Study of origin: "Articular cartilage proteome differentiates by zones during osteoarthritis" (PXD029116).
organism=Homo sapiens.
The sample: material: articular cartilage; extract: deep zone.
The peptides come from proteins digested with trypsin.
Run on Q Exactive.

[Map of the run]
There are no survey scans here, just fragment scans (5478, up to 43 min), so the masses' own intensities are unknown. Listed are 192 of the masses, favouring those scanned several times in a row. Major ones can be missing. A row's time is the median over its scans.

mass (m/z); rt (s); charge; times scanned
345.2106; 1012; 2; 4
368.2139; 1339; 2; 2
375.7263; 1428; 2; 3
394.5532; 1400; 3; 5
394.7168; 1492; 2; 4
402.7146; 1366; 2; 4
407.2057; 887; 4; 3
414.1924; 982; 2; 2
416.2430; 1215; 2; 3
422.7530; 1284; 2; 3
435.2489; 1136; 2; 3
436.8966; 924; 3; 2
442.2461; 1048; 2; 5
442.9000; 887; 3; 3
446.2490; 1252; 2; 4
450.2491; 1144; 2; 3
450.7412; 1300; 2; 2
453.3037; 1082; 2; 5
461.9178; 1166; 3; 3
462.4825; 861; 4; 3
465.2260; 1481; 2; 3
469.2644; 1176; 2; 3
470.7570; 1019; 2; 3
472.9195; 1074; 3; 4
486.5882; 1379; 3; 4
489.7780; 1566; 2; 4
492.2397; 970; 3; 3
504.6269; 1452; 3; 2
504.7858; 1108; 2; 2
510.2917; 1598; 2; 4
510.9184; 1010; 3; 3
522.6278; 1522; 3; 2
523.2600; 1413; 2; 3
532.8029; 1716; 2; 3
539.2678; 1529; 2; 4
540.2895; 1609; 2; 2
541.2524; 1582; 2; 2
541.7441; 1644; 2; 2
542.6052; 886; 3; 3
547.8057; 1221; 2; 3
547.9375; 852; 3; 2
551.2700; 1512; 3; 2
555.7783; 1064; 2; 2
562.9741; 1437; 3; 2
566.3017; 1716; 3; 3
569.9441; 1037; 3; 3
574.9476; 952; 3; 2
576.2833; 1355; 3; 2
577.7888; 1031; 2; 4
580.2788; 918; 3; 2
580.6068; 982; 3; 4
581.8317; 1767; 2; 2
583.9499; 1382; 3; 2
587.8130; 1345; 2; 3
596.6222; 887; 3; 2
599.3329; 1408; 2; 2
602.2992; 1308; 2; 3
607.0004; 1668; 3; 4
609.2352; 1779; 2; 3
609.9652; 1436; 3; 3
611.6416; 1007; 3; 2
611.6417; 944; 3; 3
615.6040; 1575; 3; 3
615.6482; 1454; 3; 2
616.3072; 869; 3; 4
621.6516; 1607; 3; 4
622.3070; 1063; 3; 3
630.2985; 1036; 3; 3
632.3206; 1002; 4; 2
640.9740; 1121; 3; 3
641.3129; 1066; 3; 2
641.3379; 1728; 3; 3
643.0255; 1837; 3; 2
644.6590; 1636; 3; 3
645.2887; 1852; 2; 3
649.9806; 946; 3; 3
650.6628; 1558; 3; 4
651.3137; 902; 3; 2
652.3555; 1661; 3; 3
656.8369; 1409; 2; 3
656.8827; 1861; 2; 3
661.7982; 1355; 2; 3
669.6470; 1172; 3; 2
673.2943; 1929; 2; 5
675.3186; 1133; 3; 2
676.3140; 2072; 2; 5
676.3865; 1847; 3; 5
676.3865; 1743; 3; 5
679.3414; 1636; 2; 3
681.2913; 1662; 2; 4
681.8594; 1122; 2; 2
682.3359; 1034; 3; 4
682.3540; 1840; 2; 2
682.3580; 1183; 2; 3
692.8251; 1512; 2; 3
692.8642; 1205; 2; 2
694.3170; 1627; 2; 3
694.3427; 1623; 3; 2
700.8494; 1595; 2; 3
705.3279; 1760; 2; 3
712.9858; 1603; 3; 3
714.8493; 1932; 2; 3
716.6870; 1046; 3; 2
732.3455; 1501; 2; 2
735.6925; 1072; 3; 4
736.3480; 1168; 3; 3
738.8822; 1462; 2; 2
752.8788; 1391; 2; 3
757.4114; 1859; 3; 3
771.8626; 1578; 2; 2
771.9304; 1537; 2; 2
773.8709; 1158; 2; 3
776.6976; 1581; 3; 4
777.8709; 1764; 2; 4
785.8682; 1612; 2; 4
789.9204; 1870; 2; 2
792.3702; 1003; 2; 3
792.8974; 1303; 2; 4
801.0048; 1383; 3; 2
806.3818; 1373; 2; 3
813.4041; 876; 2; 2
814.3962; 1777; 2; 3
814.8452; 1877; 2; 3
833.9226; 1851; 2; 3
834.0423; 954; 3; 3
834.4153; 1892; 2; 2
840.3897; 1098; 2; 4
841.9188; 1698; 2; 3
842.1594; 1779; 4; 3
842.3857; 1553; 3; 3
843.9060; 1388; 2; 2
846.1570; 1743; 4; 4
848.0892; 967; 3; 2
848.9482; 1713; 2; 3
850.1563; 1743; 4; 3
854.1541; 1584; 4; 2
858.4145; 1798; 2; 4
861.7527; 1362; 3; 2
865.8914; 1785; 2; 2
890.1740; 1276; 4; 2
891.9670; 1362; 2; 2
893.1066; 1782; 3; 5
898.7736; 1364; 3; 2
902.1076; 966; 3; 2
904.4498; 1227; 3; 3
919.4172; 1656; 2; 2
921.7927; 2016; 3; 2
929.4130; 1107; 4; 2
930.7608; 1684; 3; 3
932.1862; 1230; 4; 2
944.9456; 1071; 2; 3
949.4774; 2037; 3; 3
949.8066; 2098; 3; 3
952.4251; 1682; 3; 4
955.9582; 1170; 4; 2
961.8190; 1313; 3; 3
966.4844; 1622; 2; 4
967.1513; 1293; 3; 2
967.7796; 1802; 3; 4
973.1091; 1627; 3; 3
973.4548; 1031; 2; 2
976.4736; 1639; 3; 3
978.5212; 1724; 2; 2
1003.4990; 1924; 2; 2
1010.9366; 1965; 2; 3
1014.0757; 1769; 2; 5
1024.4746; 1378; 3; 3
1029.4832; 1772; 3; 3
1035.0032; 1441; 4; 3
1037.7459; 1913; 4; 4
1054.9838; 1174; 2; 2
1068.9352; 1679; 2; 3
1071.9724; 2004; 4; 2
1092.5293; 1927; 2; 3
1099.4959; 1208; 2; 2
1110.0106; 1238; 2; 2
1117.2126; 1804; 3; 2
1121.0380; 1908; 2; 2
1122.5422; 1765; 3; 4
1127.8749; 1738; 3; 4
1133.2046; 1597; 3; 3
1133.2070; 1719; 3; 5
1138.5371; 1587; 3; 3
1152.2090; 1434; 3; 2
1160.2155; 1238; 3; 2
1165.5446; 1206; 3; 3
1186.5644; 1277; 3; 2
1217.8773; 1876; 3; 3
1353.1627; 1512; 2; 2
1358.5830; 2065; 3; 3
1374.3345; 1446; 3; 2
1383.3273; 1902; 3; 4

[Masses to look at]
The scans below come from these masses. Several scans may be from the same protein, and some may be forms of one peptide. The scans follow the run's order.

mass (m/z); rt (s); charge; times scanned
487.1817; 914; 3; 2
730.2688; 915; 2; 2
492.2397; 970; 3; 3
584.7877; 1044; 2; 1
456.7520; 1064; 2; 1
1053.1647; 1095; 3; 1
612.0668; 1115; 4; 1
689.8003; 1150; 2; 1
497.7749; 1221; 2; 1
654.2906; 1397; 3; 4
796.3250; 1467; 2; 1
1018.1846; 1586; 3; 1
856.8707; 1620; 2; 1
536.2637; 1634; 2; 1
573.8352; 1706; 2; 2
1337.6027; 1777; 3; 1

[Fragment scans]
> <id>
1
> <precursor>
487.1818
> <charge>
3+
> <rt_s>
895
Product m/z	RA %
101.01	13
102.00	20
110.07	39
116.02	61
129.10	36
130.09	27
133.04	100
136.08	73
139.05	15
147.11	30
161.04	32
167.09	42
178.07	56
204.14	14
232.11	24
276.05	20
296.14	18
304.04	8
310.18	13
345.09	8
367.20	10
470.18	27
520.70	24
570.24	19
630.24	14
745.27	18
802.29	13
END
What each peak is:
a1 133.04
immonium Y 136.08
immonium H 110.07
y1-H2O 129.10
y1 147.11
y6^2 470.18
y1-NH3 130.09
y7^2 520.70
y8^2 570.24
y5 745.27
TH(cam) internal 296.14
y4 630.24
y2 310.18
Best hit: C(cam)C(cam)VTH(cam)DC(cam)C(cam)YK
Chance of being right: 65%
Lower-ranked matches: C(cam)C(cam)VTHD(cam)C(cam)C(cam)YK (prob. 5%)
From: Phospholipase A2, membrane associated (PLA2G2A, P14555), if the peptide is right

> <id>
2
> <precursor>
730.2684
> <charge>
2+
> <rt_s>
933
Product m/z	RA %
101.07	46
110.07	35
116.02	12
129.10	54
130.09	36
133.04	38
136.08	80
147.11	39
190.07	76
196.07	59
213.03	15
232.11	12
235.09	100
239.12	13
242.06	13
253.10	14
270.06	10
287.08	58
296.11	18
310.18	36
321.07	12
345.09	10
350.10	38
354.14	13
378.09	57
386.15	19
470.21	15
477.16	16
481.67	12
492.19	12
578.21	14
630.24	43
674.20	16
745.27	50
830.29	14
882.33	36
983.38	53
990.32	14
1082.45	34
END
What each peak is:
immonium Y 136.08
a1 190.07
b2 378.09
y1-H2O 129.10
y7 983.38
y5 745.27
y4 630.24
y1 147.11
immonium C(cam) 133.04
a2 350.10
y2 310.18
y6 882.33
y1-NH3 130.09
immonium H 110.07
y8 1082.45
b3 477.16
y3 470.21
HD internal 253.10
b4 578.21
b6 830.29
b7 990.32
TH internal 239.12
THD internal 354.14
C(cam)C(cam) internal 321.07
y7^2 492.19
Best hit: (cam)-C(cam)C(cam)VTHDC(cam)C(cam)YK
Chance of being right: 90%
From: Phospholipase A2, membrane associated (PLA2G2A, P14555)

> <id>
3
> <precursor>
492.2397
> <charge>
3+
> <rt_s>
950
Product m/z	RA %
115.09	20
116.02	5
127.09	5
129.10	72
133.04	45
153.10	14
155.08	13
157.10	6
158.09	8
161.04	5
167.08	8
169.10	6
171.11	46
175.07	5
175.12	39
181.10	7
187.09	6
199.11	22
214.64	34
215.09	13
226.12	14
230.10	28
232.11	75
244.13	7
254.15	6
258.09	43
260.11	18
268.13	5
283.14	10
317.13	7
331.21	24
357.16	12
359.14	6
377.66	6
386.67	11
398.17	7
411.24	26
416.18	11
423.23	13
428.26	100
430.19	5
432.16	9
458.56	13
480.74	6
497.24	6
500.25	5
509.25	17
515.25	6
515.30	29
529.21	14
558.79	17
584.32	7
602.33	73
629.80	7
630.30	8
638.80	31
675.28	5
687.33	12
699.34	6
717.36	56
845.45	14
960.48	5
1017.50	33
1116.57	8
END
What each peak is:
y4 428.26
C(cam)V-CO internal 232.11
y6 602.33
VG-CO internal 129.10
y7 717.36
a2 171.11
immonium C(cam) 133.04
PC(cam) internal 258.09
y1 175.12
y4^2 214.64
y10 1017.50
y12^2 638.80
y5 515.30
PC(cam)-CO internal 230.10
y4-NH3 411.24
y3 331.21
b2 199.11
C(cam)V internal 260.11
y11^2 558.79
y10^2 509.25
y8 845.45
PC(cam)VGD internal 529.21
PG internal 155.08
y13^3 458.56
y8^2 423.23
y13^2 687.33
PC(cam)V internal 357.16
GDKD internal 416.18
C(cam)VGD internal 432.16
y1-NH3 158.09
y11 1116.57
y12-H2O^2 isotope 630.30
b2-H2O 181.10
C(cam)VG internal 317.13
y6-H2O 584.32
y12-H2O^2 629.80
DK internal 244.13
PGV internal 254.15
y9^2 480.74
y7-H2O 699.34
b3 359.14
VG internal 157.10
y10-H2O^2 500.25
y9 960.48
SS internal 175.07
PG-CO internal 127.09
Best hit: TPC(cam)VGDKDSSPGVR
Chance of being right: 99%
From: Aggrecan core protein (ACAN, P16112)

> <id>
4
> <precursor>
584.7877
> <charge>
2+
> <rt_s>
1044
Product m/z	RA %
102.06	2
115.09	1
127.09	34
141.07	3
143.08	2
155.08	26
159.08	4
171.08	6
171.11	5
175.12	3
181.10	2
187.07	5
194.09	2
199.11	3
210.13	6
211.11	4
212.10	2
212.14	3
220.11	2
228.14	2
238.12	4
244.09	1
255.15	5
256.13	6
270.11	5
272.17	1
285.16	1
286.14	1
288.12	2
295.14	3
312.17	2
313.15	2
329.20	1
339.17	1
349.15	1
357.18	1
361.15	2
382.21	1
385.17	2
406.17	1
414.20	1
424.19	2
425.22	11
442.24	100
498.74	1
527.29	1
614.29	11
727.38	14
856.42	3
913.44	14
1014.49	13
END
What each peak is:
y4 442.24
a2 127.09
b2 155.08
y9 913.44
y7 727.38
y10 1014.49
y6 614.29
y4-NH3 425.22
b3 256.13
P(ox)G internal 171.08
y2-NH3 255.15
GE internal 187.07
TGE-H2O internal 270.11
LG internal 171.11
b3-H2O 238.12
TG internal 159.08
y8 856.42
PT internal 199.11
TG-H2O internal 141.07
y1 175.12
b4-H2O 295.14
a3 228.14
b5-H2O 424.19
immonium E 102.06
TGE internal 288.12
PTGE internal 385.17
b4 313.15
PT-H2O internal 181.10
P(ox)G-CO internal 143.08
y3-NH3 312.17
GELG internal 357.18
y2 272.17
y10-H2O^2 498.74
LGD internal 286.14
a4 285.16
y3 329.20
Best hit: GPTGELGDP(ox)GPR
Chance of being right: 90%
From: Collagen alpha-3(IX) chain (COL9A3, Q14050)

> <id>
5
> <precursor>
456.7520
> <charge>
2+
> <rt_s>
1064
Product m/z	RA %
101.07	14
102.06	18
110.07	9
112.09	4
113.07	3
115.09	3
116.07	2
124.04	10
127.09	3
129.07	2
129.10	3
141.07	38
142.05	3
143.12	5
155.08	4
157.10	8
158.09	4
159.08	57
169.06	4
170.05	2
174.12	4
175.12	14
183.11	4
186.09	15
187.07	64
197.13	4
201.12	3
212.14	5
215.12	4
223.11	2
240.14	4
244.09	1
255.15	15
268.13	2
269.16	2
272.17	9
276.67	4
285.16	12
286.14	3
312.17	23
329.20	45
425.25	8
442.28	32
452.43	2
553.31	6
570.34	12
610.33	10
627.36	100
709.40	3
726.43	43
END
What each peak is:
y6 627.36
b2 187.07
a2 159.08
y3 329.20
y7 726.43
y4 442.28
y3-NH3 312.17
immonium E 102.06
GQ internal 186.09
y2-NH3 255.15
y1 175.12
immonium Q 101.07
y5 570.34
VGQ internal 285.16
y6-NH3 610.33
y2 272.17
y4-NH3 425.25
VG internal 157.10
y5-NH3 553.31
GP internal 155.08
y1-NH3 158.09
immonium R-NH3 112.09
b2-H2O 169.06
b3 286.14
GP-CO internal 127.09
y7-NH3 709.40
VG-CO internal 129.10
b3-H2O 268.13
Best hit: GEVGQIGPR
Chance of being right: 99%
From: Collagen alpha-1(XI) chain (COL11A1, P12107)

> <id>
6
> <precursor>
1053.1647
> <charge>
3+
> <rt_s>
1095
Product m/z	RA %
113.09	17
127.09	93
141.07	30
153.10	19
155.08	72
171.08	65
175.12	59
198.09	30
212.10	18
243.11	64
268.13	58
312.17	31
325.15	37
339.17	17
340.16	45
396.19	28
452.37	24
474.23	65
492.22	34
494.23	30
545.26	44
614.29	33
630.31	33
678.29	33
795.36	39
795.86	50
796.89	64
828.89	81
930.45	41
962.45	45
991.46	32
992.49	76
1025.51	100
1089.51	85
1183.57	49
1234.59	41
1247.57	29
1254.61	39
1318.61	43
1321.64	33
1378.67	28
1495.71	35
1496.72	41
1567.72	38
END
What each peak is:
y10-CH4SO 1025.51
y10 1089.51
y17^2 828.89
y4 474.23
b4 243.11
y17-CH4SO^2 796.89
y1 175.12
GPP(ox) internal 268.13
y12-CH4SO 1183.57
b5 340.16
y20^2 962.45
y10^2 545.26
y13 1318.61
b16 1234.59
y20-CH4SO^2 930.45
y13-CH4SO 1254.61
GPP(ox)G internal 325.15
b7-H2O 492.22
y6-CH4SO 614.29
y6 678.29
a5 312.17
PP(ox)GPE internal 494.23
y12 1247.57
AGPP(ox) internal 339.17
Best hit: GGAGPP(ox)GPEGGKGAAGP(ox)PGP(ox)PGAAGTP(ox)GLQGM(ox)P(ox)GER
Chance of being right: 30%
From: Collagen alpha-1(III) chain (COL3A1, P02461), if the peptide is right

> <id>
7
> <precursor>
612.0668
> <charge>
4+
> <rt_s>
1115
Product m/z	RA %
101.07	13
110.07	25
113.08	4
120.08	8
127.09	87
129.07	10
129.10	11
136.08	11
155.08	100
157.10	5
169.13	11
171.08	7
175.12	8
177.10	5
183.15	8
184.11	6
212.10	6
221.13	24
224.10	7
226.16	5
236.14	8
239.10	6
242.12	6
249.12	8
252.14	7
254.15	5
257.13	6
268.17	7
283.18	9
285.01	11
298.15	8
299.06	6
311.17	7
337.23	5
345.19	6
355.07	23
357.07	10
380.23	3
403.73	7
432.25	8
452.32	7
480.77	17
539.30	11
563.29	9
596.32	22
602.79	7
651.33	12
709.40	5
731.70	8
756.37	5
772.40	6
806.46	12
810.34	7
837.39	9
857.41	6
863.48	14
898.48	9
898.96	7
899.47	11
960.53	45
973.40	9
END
What each peak is:
b2 155.08
a2 127.09
y10 960.53
immonium H 110.07
y6 596.32
y10^2 480.77
y9 863.48
y8 806.46
y5 539.30
VG-CO internal 129.10
a4 283.18
y1 175.12
b3-H2O 236.14
y9^2 432.25
P(ox)G internal 171.08
GPI internal 268.17
y8^2 403.73
y19^2 898.96
b4 311.17
GPS-H2O internal 224.10
GPP internal 252.14
GPS internal 242.12
b3 254.15
a3 226.16
VG internal 157.10
y7 709.40
PPGK internal 380.23
Best hit: GPVGPSGPPGKDGTSGHPGPIGPP(ox)GPR
Chance of being right: 55%
Lower-ranked matches: GPVGPSGPPGKDGTSGHPGPIGPPGP(ox)R (prob. 15%)
From: Collagen alpha-1(III) chain (COL3A1, P02461), if the peptide is right

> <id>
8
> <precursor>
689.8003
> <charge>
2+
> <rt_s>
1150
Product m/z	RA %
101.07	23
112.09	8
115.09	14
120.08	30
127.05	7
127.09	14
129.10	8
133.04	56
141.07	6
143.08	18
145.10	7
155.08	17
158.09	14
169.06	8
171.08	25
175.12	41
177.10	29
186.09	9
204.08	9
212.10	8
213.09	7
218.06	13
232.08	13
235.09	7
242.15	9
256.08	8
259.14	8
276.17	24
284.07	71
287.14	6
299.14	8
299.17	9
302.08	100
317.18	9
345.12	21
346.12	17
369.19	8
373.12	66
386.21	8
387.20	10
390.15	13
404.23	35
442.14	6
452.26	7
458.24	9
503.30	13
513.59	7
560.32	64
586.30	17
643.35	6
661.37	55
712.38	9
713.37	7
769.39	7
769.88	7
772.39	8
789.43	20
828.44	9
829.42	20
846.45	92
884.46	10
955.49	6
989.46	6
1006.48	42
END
What each peak is:
b3 302.08
y8 846.45
b3-H2O 284.07
b4 373.12
y5 560.32
immonium C(cam) 133.04
y6 661.37
y9 1006.48
y1 175.12
y3 404.23
y2 276.17
immonium Q 101.07
a4 345.12
y7 789.43
y8-NH3 829.42
AA internal 143.08
C(cam)GQ internal 346.12
AA-CO internal 115.09
y1-NH3 158.09
C(cam)G internal 218.06
y4 503.30
AC(cam) internal 232.08
SAAC(cam) internal 390.15
y3-NH3 387.20
GQ internal 186.09
y8-H2O 828.44
AC(cam)-CO internal 204.08
y2-NH3 259.14
y7-H2O^2 386.21
immonium R-NH3 112.09
y7-NH3 772.39
GQT internal 287.14
y6-H2O 643.35
y9-NH3 989.46
Best hit: C(pyrocam)SAAC(cam)GQTGVQTR
Chance of being right: 70%
From: Cartilage intermediate layer protein 1 (CILP, O75339), if the peptide is right

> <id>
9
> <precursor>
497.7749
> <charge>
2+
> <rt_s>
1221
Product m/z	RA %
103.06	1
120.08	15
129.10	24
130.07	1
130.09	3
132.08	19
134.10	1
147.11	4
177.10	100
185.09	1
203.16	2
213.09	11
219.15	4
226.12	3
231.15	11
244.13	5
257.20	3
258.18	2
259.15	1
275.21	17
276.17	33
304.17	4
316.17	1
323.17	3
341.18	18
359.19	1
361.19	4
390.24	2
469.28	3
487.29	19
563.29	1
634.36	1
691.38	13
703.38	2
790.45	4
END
What each peak is:
a1 177.10
a2 276.17
y1-H2O 129.10
y4 487.29
PDK internal 341.18
y2 275.21
immonium F 120.08
y6 691.38
PD internal 213.09
DK internal 244.13
y7 790.45
y1 147.11
b2 304.17
b3 361.19
y2-H2O 257.20
y4-H2O 469.28
y1-NH3 130.09
y2-NH3 258.18
y3 390.24
PD-CO internal 185.09
y5 634.36
Best hit: (cam)-FVGFPDKK
Chance of being right: 90%
From: Hyaluronan and proteoglycan link protein 1 (HAPLN1, P10915)

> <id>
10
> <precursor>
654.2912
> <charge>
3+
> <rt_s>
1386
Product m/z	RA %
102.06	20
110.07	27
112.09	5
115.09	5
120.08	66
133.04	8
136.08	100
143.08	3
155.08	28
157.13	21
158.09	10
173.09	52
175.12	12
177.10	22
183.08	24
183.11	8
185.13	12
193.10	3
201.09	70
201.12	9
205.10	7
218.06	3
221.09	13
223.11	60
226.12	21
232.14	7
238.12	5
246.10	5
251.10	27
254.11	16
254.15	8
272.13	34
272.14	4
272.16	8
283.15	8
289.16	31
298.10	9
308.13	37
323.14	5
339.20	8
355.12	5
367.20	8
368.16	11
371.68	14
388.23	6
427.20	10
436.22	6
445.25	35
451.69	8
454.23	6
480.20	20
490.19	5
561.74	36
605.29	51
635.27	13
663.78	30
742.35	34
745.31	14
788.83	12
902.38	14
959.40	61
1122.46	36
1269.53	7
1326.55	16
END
What each peak is:
immonium Y 136.08
b2 201.09
immonium F 120.08
y9 959.40
SY-CO internal 223.11
a2 173.09
y6 605.29
SYG internal 308.13
y10 1122.46
y10^2 561.74
y5 445.25
y7 742.35
b3 272.13
y3 289.16
y12^2 663.78
immonium H 110.07
SY internal 251.10
b2-H2O 183.08
GF-CO internal 177.10
AL-CO internal 157.13
y9^2 480.20
a1 102.06
b3-H2O 254.11
y12 1326.55
y8 902.38
y7^2 371.68
y13^2 745.31
y11^2 635.27
YG internal 221.09
y1 175.12
AL internal 185.13
y14^2 788.83
YGF internal 368.16
y1-NH3 158.09
C(cam)H internal 298.10
LS internal 201.12
LS-H2O internal 183.11
ALS-H2O internal 254.15
b4-H2O 367.20
ALS internal 272.16
y8^2 451.69
immonium C(cam) 133.04
GF internal 205.10
y11 1269.53
y2 232.14
b5-H2O 454.23
y4 388.23
AA-CO internal 115.09
immonium R-NH3 112.09
GC(cam)H internal 355.12
y3-NH3 272.14
AA internal 143.08
GC(cam) internal 218.06
YG-CO internal 193.10
Best hit: EAALSYGFYGC(cam)HC(cam)GVGGR
Chance of being right: 99%
From: Phospholipase A2, membrane associated (PLA2G2A, P14555)

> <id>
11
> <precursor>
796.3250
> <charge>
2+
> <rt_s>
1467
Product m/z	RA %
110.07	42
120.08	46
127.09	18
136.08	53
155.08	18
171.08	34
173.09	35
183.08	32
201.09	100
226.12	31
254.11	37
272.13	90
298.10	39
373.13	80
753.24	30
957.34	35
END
Relative to scan 10, this peptide measures about 369.22 Da lighter. The peaks in common include that scan's b2 and b3. Moved by the same mass: that scan's y7 to 373.13 (y3 here), y10 to 753.24 (y6 here), y12 to 957.34 (y8 here).
What each peak is:
b2 201.09
b3 272.13
y3 373.13
immonium Y 136.08
immonium F 120.08
immonium H 110.07
C(cam)H internal 298.10
b3-H2O 254.11
a2 173.09
y8 957.34
b2-H2O 183.08
y6 753.24
Best hit: EAALSYGFYGC(cam)HC(cam)G
Chance of being right: 90%
From: Phospholipase A2, membrane associated (PLA2G2A, P14555)

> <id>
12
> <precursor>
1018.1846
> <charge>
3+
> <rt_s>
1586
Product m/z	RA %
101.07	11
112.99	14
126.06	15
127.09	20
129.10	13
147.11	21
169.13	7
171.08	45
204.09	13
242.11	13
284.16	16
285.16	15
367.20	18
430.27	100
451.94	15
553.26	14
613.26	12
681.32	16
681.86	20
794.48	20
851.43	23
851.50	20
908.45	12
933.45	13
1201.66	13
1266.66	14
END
What each peak is:
y4 430.27
P(ox)G internal 171.08
b9 851.43
y1 147.11
y9 851.50
y8 794.48
y14^2 681.86
P(ox)GPV internal 367.20
b3 284.16
P(ox)GPVGE internal 553.26
y1-H2O 129.10
y13-CH4SO 1201.66
P(ox)GA internal 242.11
b10 908.45
immonium Q 101.07
Best hit: GIP(ox)GPVGEQGLP(ox)GAAGQDGPP(ox)GPM(ox)GPPGLP(ox)GLK
Chance of being right: 20%
Lower-ranked matches: GIP(ox)GPVGEQGLP(ox)GAAGQDGP(ox)P(ox)GPMGPPGLP(ox)GLK (prob. 15%)
From: Collagen alpha-1(XI) chain (COL11A1, P12107), if the peptide is right

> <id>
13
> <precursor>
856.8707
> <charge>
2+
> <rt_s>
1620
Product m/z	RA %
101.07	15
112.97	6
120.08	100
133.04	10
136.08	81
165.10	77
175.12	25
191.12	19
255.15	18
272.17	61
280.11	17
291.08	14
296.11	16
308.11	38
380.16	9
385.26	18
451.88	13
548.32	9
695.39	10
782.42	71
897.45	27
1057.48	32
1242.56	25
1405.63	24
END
What each peak is:
immonium F 120.08
immonium Y 136.08
y6 782.42
y2 272.17
b2 308.11
y8 1057.48
y7 897.45
y1 175.12
y10 1242.56
y11 1405.63
y2-NH3 255.15
y3 385.26
a2 280.11
immonium Q 101.07
immonium C(cam) 133.04
y5 695.39
y4 548.32
Best hit: FC(cam)YGQC(cam)N(deam)SFYIPR
Chance of being right: 99%
From: Gremlin-1 (GREM1, O60565) (or a close relative)

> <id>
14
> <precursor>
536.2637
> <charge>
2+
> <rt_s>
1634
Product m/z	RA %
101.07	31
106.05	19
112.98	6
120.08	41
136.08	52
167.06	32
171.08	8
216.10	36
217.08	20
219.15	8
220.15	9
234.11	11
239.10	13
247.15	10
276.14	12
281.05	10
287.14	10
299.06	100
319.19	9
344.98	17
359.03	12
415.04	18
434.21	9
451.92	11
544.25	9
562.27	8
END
What each peak is:
immonium Y 136.08
immonium F 120.08
b2 216.10
a1 101.07
y2-NH3 217.08
y1 106.05
FQ internal 276.14
y2 234.11
b3 287.14
b4 434.21
b5-H2O 544.25
b5 562.27
Best hit: QSAFQYLQS
Chance of being right: 98%
From: Cartilage intermediate layer protein 1 (CILP, O75339)

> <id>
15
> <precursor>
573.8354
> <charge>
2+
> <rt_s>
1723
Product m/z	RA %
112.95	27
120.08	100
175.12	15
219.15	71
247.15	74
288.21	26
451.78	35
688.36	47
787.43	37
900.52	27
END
What each peak is:
immonium F 120.08
b2 247.15
a2 219.15
y6 688.36
y7 787.43
y8 900.52
y2 288.21
y1 175.12
Best hit: VFLVGN(deam)VEIR
Chance of being right: 90%
From: Cartilage intermediate layer protein 2 (CILP2, Q8IUL8)

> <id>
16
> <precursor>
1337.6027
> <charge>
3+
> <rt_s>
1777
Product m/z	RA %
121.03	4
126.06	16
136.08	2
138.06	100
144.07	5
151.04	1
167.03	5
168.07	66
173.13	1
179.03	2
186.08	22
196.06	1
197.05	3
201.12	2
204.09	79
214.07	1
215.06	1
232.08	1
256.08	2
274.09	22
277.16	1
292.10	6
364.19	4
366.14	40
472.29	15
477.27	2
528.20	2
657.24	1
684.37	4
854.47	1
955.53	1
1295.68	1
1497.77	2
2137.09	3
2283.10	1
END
What each peak is: none
Best hit: unassigned

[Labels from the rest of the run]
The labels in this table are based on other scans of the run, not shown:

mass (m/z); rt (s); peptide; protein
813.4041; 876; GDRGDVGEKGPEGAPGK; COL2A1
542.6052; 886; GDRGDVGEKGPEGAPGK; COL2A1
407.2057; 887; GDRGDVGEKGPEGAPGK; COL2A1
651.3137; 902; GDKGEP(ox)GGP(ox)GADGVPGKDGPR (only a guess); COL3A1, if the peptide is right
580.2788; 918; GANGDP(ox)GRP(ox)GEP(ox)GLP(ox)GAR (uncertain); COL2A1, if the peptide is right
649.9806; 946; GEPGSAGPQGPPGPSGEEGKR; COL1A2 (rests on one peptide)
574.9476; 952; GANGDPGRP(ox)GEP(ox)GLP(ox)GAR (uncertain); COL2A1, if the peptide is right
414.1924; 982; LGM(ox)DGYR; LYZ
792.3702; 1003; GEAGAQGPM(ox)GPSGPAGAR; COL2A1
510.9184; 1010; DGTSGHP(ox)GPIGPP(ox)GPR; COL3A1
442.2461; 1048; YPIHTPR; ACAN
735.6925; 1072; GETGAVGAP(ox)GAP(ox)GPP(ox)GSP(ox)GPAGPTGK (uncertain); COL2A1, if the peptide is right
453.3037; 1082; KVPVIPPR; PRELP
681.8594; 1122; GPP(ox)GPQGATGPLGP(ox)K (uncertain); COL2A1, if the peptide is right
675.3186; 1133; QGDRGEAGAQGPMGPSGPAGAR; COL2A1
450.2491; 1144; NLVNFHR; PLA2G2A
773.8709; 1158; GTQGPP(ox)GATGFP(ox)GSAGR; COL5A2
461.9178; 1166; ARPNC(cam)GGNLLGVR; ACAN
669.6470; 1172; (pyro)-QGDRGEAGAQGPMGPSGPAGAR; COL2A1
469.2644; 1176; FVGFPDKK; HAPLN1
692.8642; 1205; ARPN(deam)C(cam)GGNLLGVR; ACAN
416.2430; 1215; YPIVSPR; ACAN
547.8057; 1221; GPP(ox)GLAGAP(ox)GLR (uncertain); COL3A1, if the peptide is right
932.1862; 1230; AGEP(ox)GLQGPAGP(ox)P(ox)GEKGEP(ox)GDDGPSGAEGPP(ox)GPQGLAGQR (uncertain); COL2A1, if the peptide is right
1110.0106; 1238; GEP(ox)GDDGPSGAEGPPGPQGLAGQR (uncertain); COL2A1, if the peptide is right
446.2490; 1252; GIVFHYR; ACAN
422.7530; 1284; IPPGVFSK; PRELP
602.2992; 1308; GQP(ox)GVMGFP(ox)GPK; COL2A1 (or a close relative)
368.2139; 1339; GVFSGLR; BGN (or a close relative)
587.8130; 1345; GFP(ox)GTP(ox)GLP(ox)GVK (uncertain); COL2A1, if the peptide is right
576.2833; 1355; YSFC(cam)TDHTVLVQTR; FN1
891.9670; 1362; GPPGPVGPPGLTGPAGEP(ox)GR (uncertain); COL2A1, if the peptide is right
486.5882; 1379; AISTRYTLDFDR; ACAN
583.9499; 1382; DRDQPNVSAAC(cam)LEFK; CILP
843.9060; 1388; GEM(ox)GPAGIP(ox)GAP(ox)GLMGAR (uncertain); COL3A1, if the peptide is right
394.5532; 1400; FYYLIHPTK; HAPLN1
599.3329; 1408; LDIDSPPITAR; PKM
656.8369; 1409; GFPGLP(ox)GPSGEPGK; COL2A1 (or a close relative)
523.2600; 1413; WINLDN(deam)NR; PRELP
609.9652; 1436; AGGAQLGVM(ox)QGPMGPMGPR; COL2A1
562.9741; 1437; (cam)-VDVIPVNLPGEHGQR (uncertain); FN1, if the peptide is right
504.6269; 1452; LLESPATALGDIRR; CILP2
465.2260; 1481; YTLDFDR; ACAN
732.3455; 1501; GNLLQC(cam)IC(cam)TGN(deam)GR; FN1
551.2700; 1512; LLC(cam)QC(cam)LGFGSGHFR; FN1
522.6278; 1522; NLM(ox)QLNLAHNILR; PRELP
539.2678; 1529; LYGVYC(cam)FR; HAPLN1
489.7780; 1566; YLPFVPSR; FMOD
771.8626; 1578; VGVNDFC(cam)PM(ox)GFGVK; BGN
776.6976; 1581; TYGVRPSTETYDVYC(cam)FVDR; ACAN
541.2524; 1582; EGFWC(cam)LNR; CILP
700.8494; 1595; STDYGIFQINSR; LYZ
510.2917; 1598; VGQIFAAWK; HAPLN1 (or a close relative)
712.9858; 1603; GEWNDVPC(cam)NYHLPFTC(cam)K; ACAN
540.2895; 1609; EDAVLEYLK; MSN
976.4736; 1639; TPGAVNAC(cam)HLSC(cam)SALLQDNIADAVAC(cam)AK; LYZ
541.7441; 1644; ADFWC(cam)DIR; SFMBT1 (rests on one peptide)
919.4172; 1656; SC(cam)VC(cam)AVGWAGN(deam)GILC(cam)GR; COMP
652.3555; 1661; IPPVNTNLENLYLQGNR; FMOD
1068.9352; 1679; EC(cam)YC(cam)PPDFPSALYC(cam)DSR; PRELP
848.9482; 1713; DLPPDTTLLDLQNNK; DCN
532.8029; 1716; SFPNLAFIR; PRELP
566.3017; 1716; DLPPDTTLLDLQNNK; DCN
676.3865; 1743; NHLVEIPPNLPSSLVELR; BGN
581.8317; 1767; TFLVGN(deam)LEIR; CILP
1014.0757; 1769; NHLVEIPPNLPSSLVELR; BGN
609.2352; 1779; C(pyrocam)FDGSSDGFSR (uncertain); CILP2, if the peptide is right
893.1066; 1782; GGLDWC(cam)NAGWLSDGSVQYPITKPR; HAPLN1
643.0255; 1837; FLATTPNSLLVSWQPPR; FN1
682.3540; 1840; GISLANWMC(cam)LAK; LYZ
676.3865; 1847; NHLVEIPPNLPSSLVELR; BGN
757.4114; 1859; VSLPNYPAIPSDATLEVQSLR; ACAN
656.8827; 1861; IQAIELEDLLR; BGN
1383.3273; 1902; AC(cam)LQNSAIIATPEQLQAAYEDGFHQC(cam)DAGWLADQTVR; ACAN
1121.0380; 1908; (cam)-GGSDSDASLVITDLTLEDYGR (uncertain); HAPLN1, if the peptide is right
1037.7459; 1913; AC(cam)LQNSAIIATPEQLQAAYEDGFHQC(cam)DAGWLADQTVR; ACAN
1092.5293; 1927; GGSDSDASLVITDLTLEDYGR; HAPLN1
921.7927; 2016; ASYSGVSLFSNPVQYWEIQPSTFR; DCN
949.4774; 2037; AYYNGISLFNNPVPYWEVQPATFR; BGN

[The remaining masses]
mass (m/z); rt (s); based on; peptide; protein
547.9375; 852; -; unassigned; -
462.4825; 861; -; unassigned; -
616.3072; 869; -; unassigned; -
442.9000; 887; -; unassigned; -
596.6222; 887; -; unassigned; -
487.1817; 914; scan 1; C(cam)C(cam)VTH(cam)DC(cam)C(cam)YK (uncertain); PLA2G2A, if the peptide is right
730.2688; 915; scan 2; (cam)-C(cam)C(cam)VTHDC(cam)C(cam)YK; PLA2G2A
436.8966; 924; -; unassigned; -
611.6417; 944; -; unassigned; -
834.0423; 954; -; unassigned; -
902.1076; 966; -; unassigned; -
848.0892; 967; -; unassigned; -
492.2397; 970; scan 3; TPC(cam)VGDKDSSPGVR; ACAN
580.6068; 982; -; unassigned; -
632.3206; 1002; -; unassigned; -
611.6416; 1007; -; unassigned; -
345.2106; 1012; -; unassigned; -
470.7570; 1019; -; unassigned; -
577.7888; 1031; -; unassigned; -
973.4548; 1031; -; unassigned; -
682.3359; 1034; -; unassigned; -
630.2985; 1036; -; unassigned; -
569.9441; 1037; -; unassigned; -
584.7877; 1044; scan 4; GPTGELGDP(ox)GPR; COL9A3
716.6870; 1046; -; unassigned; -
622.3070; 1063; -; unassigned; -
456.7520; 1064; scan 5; GEVGQIGPR; COL11A1
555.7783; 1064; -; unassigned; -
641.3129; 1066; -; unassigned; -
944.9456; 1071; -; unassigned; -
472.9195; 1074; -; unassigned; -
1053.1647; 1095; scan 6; GGAGPP(ox)GPEGGKGAAGP(ox)PGP(ox)PGAAGTP(ox)GLQGM(ox)P(ox)GER (only a guess); COL3A1, if the peptide is right
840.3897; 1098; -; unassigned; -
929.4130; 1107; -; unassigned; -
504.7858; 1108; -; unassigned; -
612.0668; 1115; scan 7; GPVGPSGPPGKDGTSGHPGPIGPP(ox)GPR (uncertain); COL3A1, if the peptide is right
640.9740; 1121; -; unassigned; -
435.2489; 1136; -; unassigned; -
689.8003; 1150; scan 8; C(pyrocam)SAAC(cam)GQTGVQTR (uncertain); CILP, if the peptide is right
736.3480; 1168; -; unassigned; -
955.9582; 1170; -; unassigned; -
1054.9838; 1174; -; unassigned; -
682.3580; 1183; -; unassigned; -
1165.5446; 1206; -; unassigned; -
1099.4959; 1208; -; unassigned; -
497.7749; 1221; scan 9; (cam)-FVGFPDKK; HAPLN1
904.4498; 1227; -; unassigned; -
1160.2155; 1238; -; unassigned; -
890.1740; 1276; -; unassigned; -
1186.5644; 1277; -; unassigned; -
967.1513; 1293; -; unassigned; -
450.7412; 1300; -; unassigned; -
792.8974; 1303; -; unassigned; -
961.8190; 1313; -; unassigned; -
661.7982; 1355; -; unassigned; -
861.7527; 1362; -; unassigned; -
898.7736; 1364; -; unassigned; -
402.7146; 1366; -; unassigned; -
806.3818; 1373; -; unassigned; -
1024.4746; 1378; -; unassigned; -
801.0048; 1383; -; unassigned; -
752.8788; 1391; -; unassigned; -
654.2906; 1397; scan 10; EAALSYGFYGC(cam)HC(cam)GVGGR; PLA2G2A
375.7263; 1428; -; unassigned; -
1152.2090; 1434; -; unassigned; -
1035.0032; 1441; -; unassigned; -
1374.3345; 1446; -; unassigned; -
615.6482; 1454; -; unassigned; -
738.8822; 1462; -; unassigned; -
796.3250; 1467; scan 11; EAALSYGFYGC(cam)HC(cam)G; PLA2G2A
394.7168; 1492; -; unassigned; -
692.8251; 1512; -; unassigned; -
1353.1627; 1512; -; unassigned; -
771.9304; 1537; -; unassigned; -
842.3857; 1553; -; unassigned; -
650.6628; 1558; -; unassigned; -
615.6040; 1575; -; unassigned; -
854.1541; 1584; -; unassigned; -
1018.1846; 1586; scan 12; GIP(ox)GPVGEQGLP(ox)GAAGQDGPP(ox)GPM(ox)GPPGLP(ox)GLK (only a guess); COL11A1, if the peptide is right
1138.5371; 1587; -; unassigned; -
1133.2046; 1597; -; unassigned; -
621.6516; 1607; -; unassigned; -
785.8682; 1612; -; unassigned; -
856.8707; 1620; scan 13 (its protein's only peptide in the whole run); FC(cam)YGQC(cam)N(deam)SFYIPR; GREM1 (or a close relative) (rests on one peptide)
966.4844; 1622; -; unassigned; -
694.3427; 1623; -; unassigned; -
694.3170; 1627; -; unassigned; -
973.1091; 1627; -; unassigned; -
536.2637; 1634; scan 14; QSAFQYLQS; CILP
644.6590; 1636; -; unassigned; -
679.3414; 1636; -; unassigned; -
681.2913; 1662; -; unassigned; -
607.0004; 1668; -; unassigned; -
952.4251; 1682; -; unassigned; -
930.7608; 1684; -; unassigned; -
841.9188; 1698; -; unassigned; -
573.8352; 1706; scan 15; VFLVGN(deam)VEIR; CILP2
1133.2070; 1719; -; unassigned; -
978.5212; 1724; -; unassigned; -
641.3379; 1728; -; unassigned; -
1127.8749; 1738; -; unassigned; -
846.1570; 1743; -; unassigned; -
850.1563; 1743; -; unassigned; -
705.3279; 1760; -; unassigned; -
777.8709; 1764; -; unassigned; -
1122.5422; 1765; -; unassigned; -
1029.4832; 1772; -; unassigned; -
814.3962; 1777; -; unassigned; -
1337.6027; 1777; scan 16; unassigned; -
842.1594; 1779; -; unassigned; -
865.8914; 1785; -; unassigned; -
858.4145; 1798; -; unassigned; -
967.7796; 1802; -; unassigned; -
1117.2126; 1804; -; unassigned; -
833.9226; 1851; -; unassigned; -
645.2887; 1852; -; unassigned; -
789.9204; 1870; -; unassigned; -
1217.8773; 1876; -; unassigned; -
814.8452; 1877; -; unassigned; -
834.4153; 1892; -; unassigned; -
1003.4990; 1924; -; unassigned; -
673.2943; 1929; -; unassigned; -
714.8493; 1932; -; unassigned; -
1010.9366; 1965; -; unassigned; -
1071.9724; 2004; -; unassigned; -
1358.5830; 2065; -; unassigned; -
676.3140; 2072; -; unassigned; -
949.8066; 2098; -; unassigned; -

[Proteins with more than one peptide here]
- Scans 2, 10 and 11: 3 peptides of Phospholipase A2, membrane associated (PLA2G2A, P14555). These scans cover residues 36-53 and 63-72 of its 144 residues. Scan 1 may belong here too.